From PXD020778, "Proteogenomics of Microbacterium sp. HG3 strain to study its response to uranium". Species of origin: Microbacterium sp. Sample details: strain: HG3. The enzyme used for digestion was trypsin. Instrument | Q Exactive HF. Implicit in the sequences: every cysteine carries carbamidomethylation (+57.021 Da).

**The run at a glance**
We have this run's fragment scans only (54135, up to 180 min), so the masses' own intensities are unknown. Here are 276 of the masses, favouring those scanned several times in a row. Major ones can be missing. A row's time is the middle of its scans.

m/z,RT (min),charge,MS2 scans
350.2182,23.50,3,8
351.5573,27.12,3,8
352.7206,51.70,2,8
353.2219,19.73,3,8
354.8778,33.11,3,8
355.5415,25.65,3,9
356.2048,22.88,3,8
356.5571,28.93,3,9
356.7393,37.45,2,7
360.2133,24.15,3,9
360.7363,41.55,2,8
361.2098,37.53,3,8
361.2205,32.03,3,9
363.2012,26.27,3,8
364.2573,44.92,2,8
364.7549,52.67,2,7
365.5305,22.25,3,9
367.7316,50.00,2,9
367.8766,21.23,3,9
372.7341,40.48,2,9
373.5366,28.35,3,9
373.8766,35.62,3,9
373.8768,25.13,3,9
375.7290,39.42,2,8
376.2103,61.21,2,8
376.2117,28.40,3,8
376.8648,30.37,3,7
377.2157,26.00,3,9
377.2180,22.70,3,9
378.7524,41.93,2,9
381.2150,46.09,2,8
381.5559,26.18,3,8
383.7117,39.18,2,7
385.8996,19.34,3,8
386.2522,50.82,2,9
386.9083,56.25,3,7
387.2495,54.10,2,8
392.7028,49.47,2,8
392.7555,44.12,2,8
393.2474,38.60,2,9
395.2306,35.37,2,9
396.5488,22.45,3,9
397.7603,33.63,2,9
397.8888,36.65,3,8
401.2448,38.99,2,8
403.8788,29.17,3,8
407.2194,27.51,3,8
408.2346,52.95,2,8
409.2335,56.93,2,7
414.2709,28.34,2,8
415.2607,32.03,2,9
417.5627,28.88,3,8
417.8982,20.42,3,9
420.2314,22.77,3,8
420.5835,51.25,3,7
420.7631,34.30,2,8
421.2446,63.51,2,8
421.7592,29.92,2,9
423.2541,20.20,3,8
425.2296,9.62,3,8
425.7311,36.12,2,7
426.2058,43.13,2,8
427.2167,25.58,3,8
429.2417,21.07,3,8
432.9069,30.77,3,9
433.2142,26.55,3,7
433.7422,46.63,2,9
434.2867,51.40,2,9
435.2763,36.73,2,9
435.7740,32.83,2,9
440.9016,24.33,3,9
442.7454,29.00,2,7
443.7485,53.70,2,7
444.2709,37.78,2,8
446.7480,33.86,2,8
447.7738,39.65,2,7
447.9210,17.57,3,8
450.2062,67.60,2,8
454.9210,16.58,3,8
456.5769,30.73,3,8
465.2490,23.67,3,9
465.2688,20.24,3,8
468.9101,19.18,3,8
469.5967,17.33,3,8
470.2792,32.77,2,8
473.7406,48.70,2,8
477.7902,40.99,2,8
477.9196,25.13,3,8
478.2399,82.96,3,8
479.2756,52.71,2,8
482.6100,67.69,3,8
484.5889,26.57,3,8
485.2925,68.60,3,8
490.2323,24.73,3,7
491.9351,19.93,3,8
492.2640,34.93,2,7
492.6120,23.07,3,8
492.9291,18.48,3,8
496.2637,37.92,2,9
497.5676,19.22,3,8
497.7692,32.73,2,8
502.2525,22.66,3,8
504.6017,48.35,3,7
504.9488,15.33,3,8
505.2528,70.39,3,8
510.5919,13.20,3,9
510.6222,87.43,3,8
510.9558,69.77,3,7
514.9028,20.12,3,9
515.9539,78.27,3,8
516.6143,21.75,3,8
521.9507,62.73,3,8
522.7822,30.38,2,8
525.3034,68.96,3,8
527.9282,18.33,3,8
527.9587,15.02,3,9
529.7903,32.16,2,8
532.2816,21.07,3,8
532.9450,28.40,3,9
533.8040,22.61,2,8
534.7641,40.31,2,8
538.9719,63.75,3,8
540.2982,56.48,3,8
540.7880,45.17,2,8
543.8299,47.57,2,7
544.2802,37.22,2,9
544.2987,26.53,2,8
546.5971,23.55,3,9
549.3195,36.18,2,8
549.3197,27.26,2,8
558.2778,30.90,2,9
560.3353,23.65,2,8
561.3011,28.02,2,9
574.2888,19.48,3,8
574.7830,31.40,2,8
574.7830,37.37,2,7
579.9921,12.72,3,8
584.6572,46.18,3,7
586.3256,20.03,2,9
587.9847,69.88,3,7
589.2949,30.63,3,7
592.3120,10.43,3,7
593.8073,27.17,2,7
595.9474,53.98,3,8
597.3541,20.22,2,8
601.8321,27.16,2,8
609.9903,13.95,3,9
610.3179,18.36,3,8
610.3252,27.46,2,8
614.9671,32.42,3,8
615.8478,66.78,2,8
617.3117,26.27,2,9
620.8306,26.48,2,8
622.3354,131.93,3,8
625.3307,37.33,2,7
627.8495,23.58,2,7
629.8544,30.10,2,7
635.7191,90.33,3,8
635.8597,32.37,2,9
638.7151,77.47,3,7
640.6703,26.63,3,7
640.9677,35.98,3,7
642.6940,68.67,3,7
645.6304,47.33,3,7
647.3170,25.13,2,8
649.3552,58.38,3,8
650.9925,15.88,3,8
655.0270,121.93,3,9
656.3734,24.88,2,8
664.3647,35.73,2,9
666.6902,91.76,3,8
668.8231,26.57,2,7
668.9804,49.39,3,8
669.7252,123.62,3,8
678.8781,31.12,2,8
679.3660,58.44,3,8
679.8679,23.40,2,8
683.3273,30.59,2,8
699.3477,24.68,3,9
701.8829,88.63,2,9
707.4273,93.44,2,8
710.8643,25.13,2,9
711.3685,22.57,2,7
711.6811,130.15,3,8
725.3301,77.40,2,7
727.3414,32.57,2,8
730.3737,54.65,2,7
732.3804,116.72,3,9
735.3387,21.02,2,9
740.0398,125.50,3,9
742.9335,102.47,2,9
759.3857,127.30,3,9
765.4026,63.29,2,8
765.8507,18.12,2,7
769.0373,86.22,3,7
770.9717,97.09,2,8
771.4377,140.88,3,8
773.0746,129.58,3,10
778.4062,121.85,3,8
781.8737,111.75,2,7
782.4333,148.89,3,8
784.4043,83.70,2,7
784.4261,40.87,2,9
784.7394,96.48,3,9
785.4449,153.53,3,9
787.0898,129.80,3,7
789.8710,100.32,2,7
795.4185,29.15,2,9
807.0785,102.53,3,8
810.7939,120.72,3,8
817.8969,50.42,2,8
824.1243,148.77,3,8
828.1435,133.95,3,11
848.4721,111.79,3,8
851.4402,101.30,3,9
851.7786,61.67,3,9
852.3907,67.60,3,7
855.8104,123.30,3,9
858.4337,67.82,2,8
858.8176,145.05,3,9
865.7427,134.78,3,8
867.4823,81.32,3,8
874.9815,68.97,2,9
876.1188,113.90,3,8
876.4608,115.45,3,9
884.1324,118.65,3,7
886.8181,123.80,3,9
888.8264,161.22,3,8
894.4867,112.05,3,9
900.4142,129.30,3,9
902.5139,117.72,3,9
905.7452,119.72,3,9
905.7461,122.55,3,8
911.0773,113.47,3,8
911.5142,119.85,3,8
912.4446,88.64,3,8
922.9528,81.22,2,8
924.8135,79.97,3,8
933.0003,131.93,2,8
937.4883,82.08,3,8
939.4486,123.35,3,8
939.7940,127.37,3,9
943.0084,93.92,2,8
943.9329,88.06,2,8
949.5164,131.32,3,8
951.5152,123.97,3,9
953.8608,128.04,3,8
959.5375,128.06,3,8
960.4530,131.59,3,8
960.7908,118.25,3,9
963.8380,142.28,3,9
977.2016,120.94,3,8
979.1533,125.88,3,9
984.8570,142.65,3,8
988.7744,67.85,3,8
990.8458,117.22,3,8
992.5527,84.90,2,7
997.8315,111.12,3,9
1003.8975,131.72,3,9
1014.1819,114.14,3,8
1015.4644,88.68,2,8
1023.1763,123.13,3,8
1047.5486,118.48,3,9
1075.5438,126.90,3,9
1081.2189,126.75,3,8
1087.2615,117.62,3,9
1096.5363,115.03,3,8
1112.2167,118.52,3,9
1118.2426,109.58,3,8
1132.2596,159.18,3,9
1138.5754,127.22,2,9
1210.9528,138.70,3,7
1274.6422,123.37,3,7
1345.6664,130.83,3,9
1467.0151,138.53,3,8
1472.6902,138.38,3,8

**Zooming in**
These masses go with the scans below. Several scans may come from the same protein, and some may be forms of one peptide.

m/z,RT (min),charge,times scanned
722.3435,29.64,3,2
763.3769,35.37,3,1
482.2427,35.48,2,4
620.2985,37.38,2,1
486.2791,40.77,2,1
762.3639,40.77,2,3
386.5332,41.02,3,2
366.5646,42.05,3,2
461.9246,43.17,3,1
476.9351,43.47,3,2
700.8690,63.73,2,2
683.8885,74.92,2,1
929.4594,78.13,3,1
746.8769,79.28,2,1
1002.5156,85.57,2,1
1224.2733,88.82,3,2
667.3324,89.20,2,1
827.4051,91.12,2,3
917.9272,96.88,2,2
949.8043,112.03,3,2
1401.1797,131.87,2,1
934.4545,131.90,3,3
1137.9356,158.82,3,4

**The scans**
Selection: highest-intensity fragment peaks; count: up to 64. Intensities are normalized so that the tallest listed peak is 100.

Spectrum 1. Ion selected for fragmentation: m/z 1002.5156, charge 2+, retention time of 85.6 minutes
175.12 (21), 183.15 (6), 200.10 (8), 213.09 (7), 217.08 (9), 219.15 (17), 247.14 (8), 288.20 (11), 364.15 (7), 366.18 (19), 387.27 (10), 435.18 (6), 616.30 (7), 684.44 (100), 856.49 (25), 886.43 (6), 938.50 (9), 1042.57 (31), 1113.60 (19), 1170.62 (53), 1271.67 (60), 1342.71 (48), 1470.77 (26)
Fragment matches: {"y6": 684.44, "y12": 1271.67, "y11": 1170.62, "y13": 1342.71, "y9": 1042.57, "y14": 1470.77, "y8": 856.49, "y1": 175.12, "y10": 1113.60, "a2": 219.15, "y2": 288.20, "y3": 387.27, "int TD": 217.08, "int AQ": 200.10, "b2": 247.14, "int FTD": 364.15}
Hits:
  VFTDAQATGAWGDPTVVLR | 99%

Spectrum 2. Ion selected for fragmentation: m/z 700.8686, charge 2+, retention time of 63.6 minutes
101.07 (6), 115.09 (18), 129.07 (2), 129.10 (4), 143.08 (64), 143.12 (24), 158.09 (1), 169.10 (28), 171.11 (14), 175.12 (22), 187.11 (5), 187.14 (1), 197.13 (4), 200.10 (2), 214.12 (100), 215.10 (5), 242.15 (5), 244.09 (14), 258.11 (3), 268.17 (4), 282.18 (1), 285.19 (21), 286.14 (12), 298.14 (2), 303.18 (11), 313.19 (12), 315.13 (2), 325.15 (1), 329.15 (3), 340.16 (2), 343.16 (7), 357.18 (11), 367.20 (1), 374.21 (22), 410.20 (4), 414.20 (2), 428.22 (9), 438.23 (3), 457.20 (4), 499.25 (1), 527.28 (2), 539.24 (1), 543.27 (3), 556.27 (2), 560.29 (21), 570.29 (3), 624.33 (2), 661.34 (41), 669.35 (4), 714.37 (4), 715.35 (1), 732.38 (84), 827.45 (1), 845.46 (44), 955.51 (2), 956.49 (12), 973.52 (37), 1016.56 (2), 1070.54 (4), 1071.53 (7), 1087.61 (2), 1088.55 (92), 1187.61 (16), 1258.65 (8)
Fragment matches: {"b3": 214.12, "y9": 1088.55, "y6": 732.38, "b2": 143.08, "y7": 845.46, "y5": 661.34, "y8": 973.52, "int AV-CO": 143.12, "y3": 374.21, "y1": 175.12, "a4": 285.19, "y4": 560.29, "a2": 115.09, "y10": 1187.61, "int AV": 171.11, "int DQ": 244.09, "b4": 313.19, "int AVD": 286.14, "y8-NH3": 956.49, "y2": 303.18, "b5": 428.22, "y11": 1258.65, "y9-NH3": 1071.53, "int VDQ": 343.16, "Q immonium": 101.07, "int QL": 242.15, "int VD": 215.10, "int VD-CO": 187.11, "y6-H2O": 714.37, "b7": 669.35, "y9-H2O": 1070.54, "b5-H2O": 410.20, "y4-NH3": 543.27, "int AQ": 200.10, "y8-H2O": 955.51, "int AVDQ": 414.20, "b6": 556.27, "y7-H2O": 827.45, "y6-NH3": 715.35, "y1-NH3": 158.09, "b6-NH3": 539.24}
Hits:
  AAAVDQLATWAQR | 99%

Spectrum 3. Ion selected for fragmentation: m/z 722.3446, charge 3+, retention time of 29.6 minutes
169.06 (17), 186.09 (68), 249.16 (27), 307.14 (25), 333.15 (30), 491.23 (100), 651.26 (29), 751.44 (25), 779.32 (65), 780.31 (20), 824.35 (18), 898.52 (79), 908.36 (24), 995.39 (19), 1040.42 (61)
Fragment matches: {"y4": 491.23, "b9": 898.52, "b2": 186.09, "y7": 779.32, "y5": 651.26, "y2": 307.14, "b8": 751.44, "y8": 908.36, "y9": 995.39, "b2-NH3": 169.06}
Hits:
  ANGVKPALFSANSEGACPSCK | 90%
From: Excinuclease ABC subunit UvrA (NMQ05_09100, A0ACD4BBH0, Microbacterium maritypicum)

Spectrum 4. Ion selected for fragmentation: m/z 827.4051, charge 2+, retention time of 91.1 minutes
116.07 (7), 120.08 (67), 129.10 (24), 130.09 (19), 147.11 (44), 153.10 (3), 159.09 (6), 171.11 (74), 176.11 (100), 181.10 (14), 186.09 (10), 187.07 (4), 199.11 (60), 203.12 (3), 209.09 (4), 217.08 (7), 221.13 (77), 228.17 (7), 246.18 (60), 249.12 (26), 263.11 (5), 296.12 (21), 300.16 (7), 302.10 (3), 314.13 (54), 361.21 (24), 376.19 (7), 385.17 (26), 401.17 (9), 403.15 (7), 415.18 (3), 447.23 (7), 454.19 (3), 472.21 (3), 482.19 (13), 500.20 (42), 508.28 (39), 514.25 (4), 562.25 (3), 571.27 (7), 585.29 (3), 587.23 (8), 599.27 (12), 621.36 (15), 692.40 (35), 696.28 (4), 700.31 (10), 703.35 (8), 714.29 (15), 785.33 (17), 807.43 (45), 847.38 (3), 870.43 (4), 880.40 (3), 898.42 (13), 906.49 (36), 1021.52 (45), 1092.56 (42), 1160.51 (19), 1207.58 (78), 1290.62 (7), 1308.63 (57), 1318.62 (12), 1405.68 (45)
Fragment matches: {"y11": 1207.58, "a2": 221.13, "int TP-CO": 171.11, "F immonium": 120.08, "y2": 246.18, "int TP": 199.11, "y12": 1308.63, "int PTD": 314.13, "y9": 1021.52, "y13": 1405.68, "y7": 807.43, "y1": 147.11, "int PTDAD": 500.20, "y10": 1092.56, "y4": 508.28, "y8": 906.49, "y6": 692.40, "b2": 249.12, "int PTDA": 385.17, "y1-H2O": 129.10, "y3": 361.21, "int PTD-H2O": 296.12, "y1-NH3": 130.09, "y5": 621.36, "int TP-H2O": 181.10, "int PTDADV": 599.27, "int DADV": 401.17, "y13^2": 703.35, "int IFD": 376.19, "int TPT": 300.16, "int TD": 217.08, "y12-H2O": 1290.62, "int TDAD": 403.15, "b4": 447.23, "y2-H2O": 228.17, "int DA": 187.07, "int TPTD": 415.18, "b5": 562.25, "b8": 847.38, "int DAD": 302.10}
Hits:
  FTPTDADVDAIFDVK | 99%

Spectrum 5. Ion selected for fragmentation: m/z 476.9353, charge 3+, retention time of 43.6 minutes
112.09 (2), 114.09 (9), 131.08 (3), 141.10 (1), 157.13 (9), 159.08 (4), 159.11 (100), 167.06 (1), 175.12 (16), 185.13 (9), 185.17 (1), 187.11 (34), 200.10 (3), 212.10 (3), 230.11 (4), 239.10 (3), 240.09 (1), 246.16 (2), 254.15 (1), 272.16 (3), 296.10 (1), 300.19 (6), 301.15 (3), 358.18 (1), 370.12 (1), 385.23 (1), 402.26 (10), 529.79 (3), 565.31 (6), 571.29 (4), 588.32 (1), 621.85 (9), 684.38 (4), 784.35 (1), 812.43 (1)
Fragment matches: {"a2": 159.11, "b2": 187.11, "y1": 175.12, "y3": 402.26, "int LA-CO": 157.13, "y12^2": 621.85, "int LA": 185.13, "b3": 300.19, "y11^2": 565.31, "y5-NH3": 571.29, "int AS": 159.08, "y6-NH3": 684.38, "int ASA": 230.11, "int AQ": 200.10, "y10^2": 529.79, "int ASA-H2O": 212.10, "int AS-CO": 131.08, "int LAS": 272.16, "int ASAA": 301.15, "R-NH3 immonium": 112.09, "y7-NH3": 812.43, "y3-NH3": 385.23, "int SAAQ": 358.18, "y5": 588.32, "int LAS-H2O": 254.15}
Hits:
  SVLASAAQLADARR | 90%

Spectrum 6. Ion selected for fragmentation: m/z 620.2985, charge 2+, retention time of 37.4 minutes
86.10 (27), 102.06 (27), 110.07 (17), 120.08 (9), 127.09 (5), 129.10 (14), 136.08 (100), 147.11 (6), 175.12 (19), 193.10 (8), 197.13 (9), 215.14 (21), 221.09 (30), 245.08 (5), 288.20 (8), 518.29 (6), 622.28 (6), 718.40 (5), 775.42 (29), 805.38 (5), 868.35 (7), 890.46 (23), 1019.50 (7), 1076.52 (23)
Fragment matches: {"Y immonium": 136.08, "b2": 221.09, "y7": 775.42, "E immonium": 102.06, "L/I immonium": 86.10, "y10": 1076.52, "y8": 890.46, "int LT": 215.14, "y1": 175.12, "int LT-H2O": 197.13, "a2": 193.10, "y9": 1019.50, "y4": 518.29, "int ED": 245.08}
Hits:
  YGEDGVTELTR | 99%

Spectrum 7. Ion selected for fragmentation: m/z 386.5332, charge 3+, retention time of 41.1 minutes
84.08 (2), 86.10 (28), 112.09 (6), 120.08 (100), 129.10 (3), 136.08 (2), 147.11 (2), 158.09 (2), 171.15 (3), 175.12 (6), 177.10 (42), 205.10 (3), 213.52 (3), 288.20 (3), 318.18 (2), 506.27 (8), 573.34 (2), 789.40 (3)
Fragment matches: {"F immonium": 120.08, "a2": 177.10, "y4": 506.27, "y1": 175.12, "R-NH3 immonium": 112.09, "b2": 205.10, "y7-NH3": 789.40, "y1-NH3": 158.09}
Hits:
  GFFGSRPFSR | 90%
From: Uracil-DNA glycosylase (ung, A0A4Y3QH62, Microbacterium testaceum)

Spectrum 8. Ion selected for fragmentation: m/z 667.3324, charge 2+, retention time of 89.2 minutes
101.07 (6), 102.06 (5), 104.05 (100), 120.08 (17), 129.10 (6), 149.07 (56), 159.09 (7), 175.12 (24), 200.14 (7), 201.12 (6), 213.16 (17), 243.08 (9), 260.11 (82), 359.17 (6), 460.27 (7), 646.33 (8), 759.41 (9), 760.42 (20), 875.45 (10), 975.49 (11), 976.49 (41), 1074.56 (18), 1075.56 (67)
Fragment matches: {"M immonium": 104.05, "b2": 260.11, "y1": 175.12, "y9": 1074.56, "y8": 975.49, "b2-NH3": 243.08, "y6": 759.41, "y5": 646.33, "y3": 460.27, "W immonium": 159.09, "b3": 359.17, "Q immonium": 101.07, "int VT": 201.12}
Hits:
  MQVTDLADWVR | 99%
From: Excinuclease ABC subunit UvrA (NMQ05_09100, A0ACD4BBH0, Microbacterium maritypicum)

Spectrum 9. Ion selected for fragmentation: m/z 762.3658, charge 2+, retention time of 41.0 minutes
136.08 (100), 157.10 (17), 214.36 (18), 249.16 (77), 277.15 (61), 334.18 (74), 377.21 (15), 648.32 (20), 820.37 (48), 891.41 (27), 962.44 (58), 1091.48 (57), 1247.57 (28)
Fragment matches: {"Y immonium": 136.08, "a2": 249.16, "b3": 334.18, "b2": 277.15, "y10": 962.44, "y11": 1091.48, "y8": 820.37, "y13": 1247.57, "y9": 891.41, "y6": 648.32, "int GV": 157.10}
Hits:
  LYGVEAAGDGVDTEK | 99%
From: Tryptophan synthase beta chain (trpB, A0AAJ5VEG7, Microbacterium maritypicum)

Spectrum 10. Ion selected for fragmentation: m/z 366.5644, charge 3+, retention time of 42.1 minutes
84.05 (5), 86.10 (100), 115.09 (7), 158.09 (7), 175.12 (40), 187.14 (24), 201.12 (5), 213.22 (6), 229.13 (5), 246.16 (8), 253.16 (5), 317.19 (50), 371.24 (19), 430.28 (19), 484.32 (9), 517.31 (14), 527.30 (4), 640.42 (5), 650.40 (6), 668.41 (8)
Fragment matches: {"L/I immonium": 86.10, "y3": 317.19, "y1": 175.12, "a2": 187.14, "y4": 430.28, "b3": 371.24, "y5": 517.31, "b4": 484.32, "b6": 668.41, "y2": 246.16, "y1-NH3": 158.09, "b6-H2O": 650.40, "int SL": 201.12, "a6": 640.42}
Hits:
  TLRLPSLAAR | 99%
From: Holo-ACP synthase (NMQ05_04875, A0ACD4B969, Microbacterium maritypicum)

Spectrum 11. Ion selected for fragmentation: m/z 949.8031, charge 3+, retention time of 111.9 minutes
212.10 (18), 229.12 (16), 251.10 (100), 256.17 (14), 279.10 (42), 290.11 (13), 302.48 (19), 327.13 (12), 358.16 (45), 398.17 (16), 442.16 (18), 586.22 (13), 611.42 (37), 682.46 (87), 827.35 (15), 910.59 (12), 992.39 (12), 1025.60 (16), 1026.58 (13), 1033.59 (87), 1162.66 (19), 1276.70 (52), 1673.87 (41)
Fragment matches: {"a2": 251.10, "y6": 682.46, "y12": 1276.70, "b2": 279.10, "y16": 1673.87, "y5": 611.42, "y10": 1162.66, "int PN": 212.10, "b3": 442.16, "int DL": 229.12, "y9": 1025.60, "int PNAD": 398.17, "b8": 827.35, "int AAL": 256.17, "b5": 586.22, "y8": 910.59, "int YY": 327.13}
Hits:
  DYYSGVAALFSPNADGGHDLDAPILIR | 90%

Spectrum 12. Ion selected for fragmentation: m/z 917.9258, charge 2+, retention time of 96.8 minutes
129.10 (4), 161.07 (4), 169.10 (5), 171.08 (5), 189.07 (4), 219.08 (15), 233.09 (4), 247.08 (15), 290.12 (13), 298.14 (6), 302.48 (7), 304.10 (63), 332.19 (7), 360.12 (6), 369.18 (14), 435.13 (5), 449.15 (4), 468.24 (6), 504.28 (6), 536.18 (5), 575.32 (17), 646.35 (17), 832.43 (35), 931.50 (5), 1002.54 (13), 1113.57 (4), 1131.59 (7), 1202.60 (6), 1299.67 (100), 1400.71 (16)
Fragment matches: {"y14": 1299.67, "b3": 304.10, "y9": 832.43, "y8": 646.35, "y7": 575.32, "y15": 1400.71, "b2": 247.08, "a2": 219.08, "int PAEA": 369.18, "y11": 1002.54, "int GMT": 290.12, "y12": 1131.59, "y4": 332.19, "int PAE": 298.14, "y6": 504.28, "int PAEAV": 468.24, "y13": 1202.60, "b5": 536.18, "int PA": 169.10, "y10": 931.50, "b4": 435.13, "y12-H2O": 1113.57, "int MG-CO": 161.07, "int MG": 189.07, "y1-H2O": 129.10, "int MT": 233.09}
Hits:
  DMGMTPAEAVWAATAGGAK | 99%
From: Imidazolonepropionase (hutI, A0ACD4B7A1, Microbacterium maritypicum)

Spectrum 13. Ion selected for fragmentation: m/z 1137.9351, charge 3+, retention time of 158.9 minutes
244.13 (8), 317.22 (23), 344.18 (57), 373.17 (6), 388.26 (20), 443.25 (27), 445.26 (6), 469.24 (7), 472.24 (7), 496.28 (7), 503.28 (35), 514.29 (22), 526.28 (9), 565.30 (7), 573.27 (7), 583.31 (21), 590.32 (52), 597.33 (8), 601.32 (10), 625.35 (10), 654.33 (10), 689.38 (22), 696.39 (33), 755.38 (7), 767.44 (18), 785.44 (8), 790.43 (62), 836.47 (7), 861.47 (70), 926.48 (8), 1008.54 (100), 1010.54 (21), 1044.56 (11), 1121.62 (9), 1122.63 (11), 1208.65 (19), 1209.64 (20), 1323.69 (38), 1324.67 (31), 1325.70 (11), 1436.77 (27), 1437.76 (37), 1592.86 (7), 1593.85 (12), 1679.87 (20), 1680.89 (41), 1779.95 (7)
Fragment matches: none made
Hits: no peptide assigned

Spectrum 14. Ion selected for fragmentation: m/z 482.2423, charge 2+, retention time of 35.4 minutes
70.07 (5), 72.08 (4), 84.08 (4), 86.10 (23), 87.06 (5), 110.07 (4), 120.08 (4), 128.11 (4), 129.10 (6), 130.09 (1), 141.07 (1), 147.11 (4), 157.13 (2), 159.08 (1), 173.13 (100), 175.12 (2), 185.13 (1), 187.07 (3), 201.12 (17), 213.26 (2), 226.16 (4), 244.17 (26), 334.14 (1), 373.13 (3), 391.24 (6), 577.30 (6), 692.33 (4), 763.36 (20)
Fragment matches: {"a2": 173.13, "y2": 244.17, "L/I immonium": 86.10, "y7": 763.36, "b2": 201.12, "y5": 577.30, "y1-H2O": 129.10, "y3": 391.24, "P immonium": 70.07, "y6": 692.33, "y1": 147.11, "y2-H2O": 226.16, "K-NH3 immonium": 84.08, "F immonium": 120.08, "int ADGE": 373.13, "int AD": 187.07, "int IA-CO": 157.13, "y1-NH3": 130.09, "int GEF": 334.14, "int IA": 185.13, "int AD-CO": 159.08}
Hits:
  SIADGEFPK | 99%

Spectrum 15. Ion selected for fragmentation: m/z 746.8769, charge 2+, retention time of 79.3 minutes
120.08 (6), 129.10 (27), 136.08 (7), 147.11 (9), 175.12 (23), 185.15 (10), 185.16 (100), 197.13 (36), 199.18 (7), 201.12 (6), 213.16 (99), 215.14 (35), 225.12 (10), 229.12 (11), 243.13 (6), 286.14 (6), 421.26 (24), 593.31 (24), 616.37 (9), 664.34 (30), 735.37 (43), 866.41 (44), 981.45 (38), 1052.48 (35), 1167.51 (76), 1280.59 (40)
Fragment matches: {"a2": 185.16, "b2": 213.16, "y11": 1167.51, "y8": 866.41, "y7": 735.37, "y12": 1280.59, "y9": 981.45, "y10": 1052.48, "y6": 664.34, "y3": 421.26, "y5": 593.31, "y1": 175.12, "int ID": 229.12, "F immonium": 120.08, "int ID-CO": 201.12}
Hits:
  VLIDADMAAGDFVR | 99%
From: DEAD/DEAH box helicase (NMQ05_09150, A0ACD4BAP0, Microbacterium maritypicum)

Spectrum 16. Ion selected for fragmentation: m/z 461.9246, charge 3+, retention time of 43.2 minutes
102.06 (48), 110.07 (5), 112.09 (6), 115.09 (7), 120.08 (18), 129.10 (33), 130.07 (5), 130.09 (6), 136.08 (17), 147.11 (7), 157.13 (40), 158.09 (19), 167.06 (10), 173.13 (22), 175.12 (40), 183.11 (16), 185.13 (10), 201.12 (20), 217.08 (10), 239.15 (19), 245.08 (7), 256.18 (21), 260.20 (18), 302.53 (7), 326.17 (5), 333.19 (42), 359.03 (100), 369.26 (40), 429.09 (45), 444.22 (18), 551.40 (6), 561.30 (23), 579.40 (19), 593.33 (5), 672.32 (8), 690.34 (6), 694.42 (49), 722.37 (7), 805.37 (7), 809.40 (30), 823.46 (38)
Fragment matches: {"b6": 694.42, "E immonium": 102.06, "y3": 333.19, "b3": 369.26, "y1": 175.12, "b7": 823.46, "y5": 561.30, "b2": 256.18, "y1-NH3": 158.09, "b5": 579.40, "b2-NH3": 239.15, "y4-H2O": 444.22, "b2-NH3^2": 120.08, "int ES": 217.08, "y6-H2O": 672.32, "int DE": 245.08, "y7": 805.37, "a5": 551.40, "R-NH3 immonium": 112.09, "y6": 690.34, "int PLD": 326.17}
Hits:
  VRIPLDEVESAR | 99%

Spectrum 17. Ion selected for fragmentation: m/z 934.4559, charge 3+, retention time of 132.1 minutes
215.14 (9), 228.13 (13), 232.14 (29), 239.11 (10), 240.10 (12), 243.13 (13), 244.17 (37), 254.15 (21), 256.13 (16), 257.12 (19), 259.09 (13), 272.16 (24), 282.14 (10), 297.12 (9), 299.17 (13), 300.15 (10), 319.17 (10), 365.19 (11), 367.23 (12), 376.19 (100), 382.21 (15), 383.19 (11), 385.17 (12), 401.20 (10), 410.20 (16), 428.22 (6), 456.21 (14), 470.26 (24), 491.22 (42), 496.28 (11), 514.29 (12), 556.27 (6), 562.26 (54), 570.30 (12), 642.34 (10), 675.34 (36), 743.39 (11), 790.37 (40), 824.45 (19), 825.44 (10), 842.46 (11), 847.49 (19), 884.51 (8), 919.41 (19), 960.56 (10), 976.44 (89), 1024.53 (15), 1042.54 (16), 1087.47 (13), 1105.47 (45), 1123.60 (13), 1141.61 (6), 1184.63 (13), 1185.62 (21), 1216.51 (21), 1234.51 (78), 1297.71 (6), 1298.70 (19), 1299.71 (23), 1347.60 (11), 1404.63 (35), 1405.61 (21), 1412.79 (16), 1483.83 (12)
Fragment matches: {"y4": 376.19, "y10": 976.44, "y12": 1234.51, "y6": 562.26, "y11": 1105.47, "y5": 491.22, "y8": 790.37, "a3": 244.17, "y7": 675.34, "y14": 1404.63, "y2": 232.14, "b3": 272.16, "b3-H2O": 254.15, "y12-H2O": 1216.51, "y9": 919.41, "int QQ": 257.12, "b8-H2O": 824.45, "b10": 1042.54, "b10-H2O": 1024.53, "y11-H2O": 1087.47, "int VQ": 228.13, "int EE": 259.09, "int AVQ": 299.17, "int LE": 243.13, "b11-H2O": 1123.60, "b4-H2O": 367.23, "b5": 514.29, "y13": 1347.60, "b8": 842.46, "b5-H2O": 496.28, "b7": 743.39, "b6": 642.34, "y3": 319.17, "b8-NH3": 825.44, "int VEA-H2O": 282.14, "int TVEA": 401.20, "int VEA": 300.15, "int LT": 215.14, "int EAVQ": 428.22, "b11": 1141.61}
Hits:
  GLTLEQTVEAVQQGIEEGEDLADGSGR | 99%
Another precursor seems to contribute: SPAEALLDSVLDALPEPK, 2+, precursor 933.00. Ions: b3 256.13, b4 385.17, b5 456.21, y4 470.26

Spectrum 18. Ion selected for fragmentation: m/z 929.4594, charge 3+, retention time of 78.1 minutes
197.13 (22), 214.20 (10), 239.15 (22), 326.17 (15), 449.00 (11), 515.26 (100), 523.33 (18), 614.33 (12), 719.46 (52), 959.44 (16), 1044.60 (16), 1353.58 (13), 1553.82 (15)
Fragment matches: {"y4": 515.26, "b7": 719.46, "int PV": 197.13, "b2-NH3": 239.15, "b5": 523.33, "b10": 1044.60, "y8": 959.44, "int PVE": 326.17, "y5": 614.33}
Hits:
  VRPGIPVPVELNYDDYTEDVPENR | 90%

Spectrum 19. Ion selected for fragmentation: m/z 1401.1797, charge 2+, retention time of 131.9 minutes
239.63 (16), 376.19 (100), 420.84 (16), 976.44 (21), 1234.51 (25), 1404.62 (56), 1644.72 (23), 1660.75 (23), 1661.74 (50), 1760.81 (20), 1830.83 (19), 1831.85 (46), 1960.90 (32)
The same neutral mass as scan 17, in a different charge state and at about the same time. The peaks in common include that scan's y4, y10, y12 and y14.
Fragment matches: {"y4": 376.19, "y14": 1404.62, "y12": 1234.51, "y16": 1660.75, "y10": 976.44, "y18": 1830.83}
Hits:
  GLTLEQTVEAVQQGIEEGEDLADGSGR | 60%

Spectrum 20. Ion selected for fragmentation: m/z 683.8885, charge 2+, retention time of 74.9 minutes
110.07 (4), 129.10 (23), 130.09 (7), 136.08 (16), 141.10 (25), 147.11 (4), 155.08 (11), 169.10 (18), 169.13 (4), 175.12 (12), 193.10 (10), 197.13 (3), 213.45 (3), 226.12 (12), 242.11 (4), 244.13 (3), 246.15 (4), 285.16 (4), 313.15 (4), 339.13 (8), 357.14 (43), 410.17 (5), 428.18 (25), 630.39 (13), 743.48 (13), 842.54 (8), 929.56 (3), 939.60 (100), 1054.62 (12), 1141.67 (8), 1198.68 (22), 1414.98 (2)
Fragment matches: {"y8": 939.60, "int PGSD": 357.14, "b5": 428.18, "a2": 141.10, "y11": 1198.68, "b2": 169.10, "y5": 630.39, "y6": 743.48, "b3": 226.12, "y1": 175.12, "y9": 1054.62, "int PG": 155.08, "y10": 1141.67, "b5-H2O": 410.17, "b4": 313.15, "int PGS": 242.11, "a4": 285.16, "int PV-CO": 169.13, "int PV": 197.13}
Hits:
  APGSDPVITQLLR | 99%
From: LLM class flavin-dependent oxidoreductase (F6W70_01985, A0AAD3ZZA0, Microbacterium maritypicum)

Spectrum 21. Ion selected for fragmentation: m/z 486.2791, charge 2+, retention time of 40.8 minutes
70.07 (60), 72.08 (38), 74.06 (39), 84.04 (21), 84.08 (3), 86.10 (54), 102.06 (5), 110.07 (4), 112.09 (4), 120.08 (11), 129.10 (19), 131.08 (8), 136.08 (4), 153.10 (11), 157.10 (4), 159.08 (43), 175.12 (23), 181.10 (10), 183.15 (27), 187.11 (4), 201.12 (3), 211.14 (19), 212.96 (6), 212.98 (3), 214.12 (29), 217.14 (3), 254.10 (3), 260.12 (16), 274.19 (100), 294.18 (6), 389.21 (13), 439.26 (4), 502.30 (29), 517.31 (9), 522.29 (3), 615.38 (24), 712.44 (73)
Fragment matches: {"y2": 274.19, "y6": 712.44, "P immonium": 70.07, "L/I immonium": 86.10, "b2": 159.08, "a1": 74.06, "V immonium": 72.08, "y4": 502.30, "int PL-CO": 183.15, "y5": 615.38, "y1": 175.12, "int PL": 211.14, "b3": 260.12, "y3": 389.21, "a2": 131.08, "int PLID": 439.26, "R-NH3 immonium": 112.09}
Hits:
  TGTPLIDVR | 80%
  SATPLIDVR | 20%
The fragments do not clearly separate these candidates.

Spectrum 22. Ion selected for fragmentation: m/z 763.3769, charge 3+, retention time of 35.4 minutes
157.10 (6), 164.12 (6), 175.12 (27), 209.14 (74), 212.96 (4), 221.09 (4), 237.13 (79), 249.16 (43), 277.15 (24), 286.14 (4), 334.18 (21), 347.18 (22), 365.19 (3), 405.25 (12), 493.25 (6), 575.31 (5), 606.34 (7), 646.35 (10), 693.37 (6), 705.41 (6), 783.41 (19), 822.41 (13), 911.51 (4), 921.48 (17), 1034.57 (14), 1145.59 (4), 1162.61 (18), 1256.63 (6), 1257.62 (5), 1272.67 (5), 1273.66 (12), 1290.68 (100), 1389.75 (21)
Fragment matches: {"a2": 249.16, "y1": 175.12, "b2": 277.15, "b3": 334.18, "y7": 783.41, "y6": 646.35, "y11": 1256.63, "y5": 575.31, "y8": 911.51, "int GVE": 286.14}
Hits:
  LYGVEAAGDGVDTEKHAASIER | 90%
From: Tryptophan synthase beta chain (trpB, A0AAJ5VEG7, Microbacterium maritypicum)
Another precursor seems to contribute: HVQQLVEQNYLR, 2+, precursor 763.91. Ions: b2 237.13, b3 365.19, b4 493.25, b5 606.34, y5 693.37, b6 705.41, y6 822.41, y7 921.48, y8 1034.57, y10 1290.68, y11 1389.75

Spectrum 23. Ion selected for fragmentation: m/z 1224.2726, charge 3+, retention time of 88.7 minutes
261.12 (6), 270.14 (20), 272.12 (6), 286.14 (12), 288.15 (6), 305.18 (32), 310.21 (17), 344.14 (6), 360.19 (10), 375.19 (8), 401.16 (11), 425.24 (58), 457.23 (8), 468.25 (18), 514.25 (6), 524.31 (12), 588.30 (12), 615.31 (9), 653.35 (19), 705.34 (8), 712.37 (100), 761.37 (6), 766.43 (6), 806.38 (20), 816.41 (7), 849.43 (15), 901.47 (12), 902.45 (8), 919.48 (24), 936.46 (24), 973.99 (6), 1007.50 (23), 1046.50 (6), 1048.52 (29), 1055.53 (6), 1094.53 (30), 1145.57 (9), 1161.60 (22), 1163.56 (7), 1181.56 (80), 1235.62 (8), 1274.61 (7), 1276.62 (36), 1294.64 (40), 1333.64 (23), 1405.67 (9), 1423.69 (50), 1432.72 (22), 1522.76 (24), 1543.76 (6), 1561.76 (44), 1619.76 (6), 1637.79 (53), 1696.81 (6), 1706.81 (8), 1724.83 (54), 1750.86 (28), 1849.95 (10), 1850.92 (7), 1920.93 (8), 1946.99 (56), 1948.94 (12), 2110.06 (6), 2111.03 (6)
Fragment matches: {"y6": 712.37, "y11": 1181.56, "int PVID": 425.24, "y18": 1946.99, "b16": 1724.83, "y15": 1637.79, "y13": 1423.69, "b15": 1561.76, "y12": 1294.64, "b12": 1276.62, "y3": 305.18, "y10": 1094.53, "b10": 1048.52, "y16": 1750.86, "b9": 919.48, "y14": 1522.76, "y8": 936.46, "y9": 1007.50, "b13": 1333.64, "b14": 1432.72, "b11": 1161.60, "b8": 806.38, "b3-H2O": 270.14, "int PVIDVE": 653.35, "y4": 468.25, "int PVI": 310.21, "y7": 849.43, "b9-H2O": 901.47, "int LDG": 286.14, "int PVIDV": 524.31, "int DGVE": 401.16, "y17": 1849.95, "int YPV": 360.19, "y5": 615.31, "y13-H2O": 1405.67, "b16-H2O": 1706.81, "int IDVE": 457.23, "b4": 375.19, "b7": 705.34, "b9-NH3": 902.45, "b18": 1920.93, "y11-H2O": 1163.56, "int DVE": 344.14, "int YP": 261.12, "y18^2": 973.99, "y19": 2110.06, "y15-H2O": 1619.76, "b15-H2O": 1543.76, "y19^2": 1055.53, "b3": 288.15, "int DGV": 272.12}
Hits:
  STVSSDKTIELDGVEYPVIDVEISSASHPFYTGK | 99%
From: Large ribosomal subunit protein bL31B (rpmE2, A0A147F5Q9, Microbacterium testaceum)

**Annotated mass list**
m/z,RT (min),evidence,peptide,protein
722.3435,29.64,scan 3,ANGVKPALFSANSEGACPSCK,Excinuclease ABC subunit UvrA (A0ACD4BBH0)
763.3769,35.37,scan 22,LYGVEAAGDGVDTEKHAASIER,trpB
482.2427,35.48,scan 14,SIADGEFPK,-
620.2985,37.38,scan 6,YGEDGVTELTR,-
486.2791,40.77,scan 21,TGTPLIDVR (uncertain),-
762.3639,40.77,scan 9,LYGVEAAGDGVDTEK,trpB
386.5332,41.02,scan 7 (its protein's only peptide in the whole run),GFFGSRPFSR,ung (rests on one peptide)
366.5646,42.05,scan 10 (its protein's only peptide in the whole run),TLRLPSLAAR,Holo-ACP synthase (A0ACD4B969) (rests on one peptide)
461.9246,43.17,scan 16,VRIPLDEVESAR,-
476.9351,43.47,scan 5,SVLASAAQLADARR,-
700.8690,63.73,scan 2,AAAVDQLATWAQR,-
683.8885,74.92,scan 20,APGSDPVITQLLR,LLM class flavin-dependent oxidoreductase (A0AAD3ZZA0)
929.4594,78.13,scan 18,VRPGIPVPVELNYDDYTEDVPENR,-
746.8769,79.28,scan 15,VLIDADMAAGDFVR,DEAD/DEAH box helicase (A0ACD4BAP0)
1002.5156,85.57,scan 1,VFTDAQATGAWGDPTVVLR,-
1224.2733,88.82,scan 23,STVSSDKTIELDGVEYPVIDVEISSASHPFYTGK,rpmE2
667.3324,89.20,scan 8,MQVTDLADWVR,Excinuclease ABC subunit UvrA (A0ACD4BBH0)
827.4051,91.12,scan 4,FTPTDADVDAIFDVK,-
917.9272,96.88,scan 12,DMGMTPAEAVWAATAGGAK,hutI
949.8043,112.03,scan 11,DYYSGVAALFSPNADGGHDLDAPILIR,-
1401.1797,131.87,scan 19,GLTLEQTVEAVQQGIEEGEDLADGSGR (uncertain),-
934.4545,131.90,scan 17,GLTLEQTVEAVQQGIEEGEDLADGSGR,-
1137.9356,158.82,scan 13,unassigned,-

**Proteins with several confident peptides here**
- Scans 3 and 8: 2 peptides of Excinuclease ABC subunit UvrA (NMQ05_09100, A0ACD4BBH0, Microbacterium maritypicum). These scans cover residues 317-327 and 566-586 of its 785 residues.
- Scans 9 and 22: 2 peptides of Tryptophan synthase beta chain (trpB, A0AAJ5VEG7, Microbacterium maritypicum). These scans cover residues 255-276 of its 422 residues.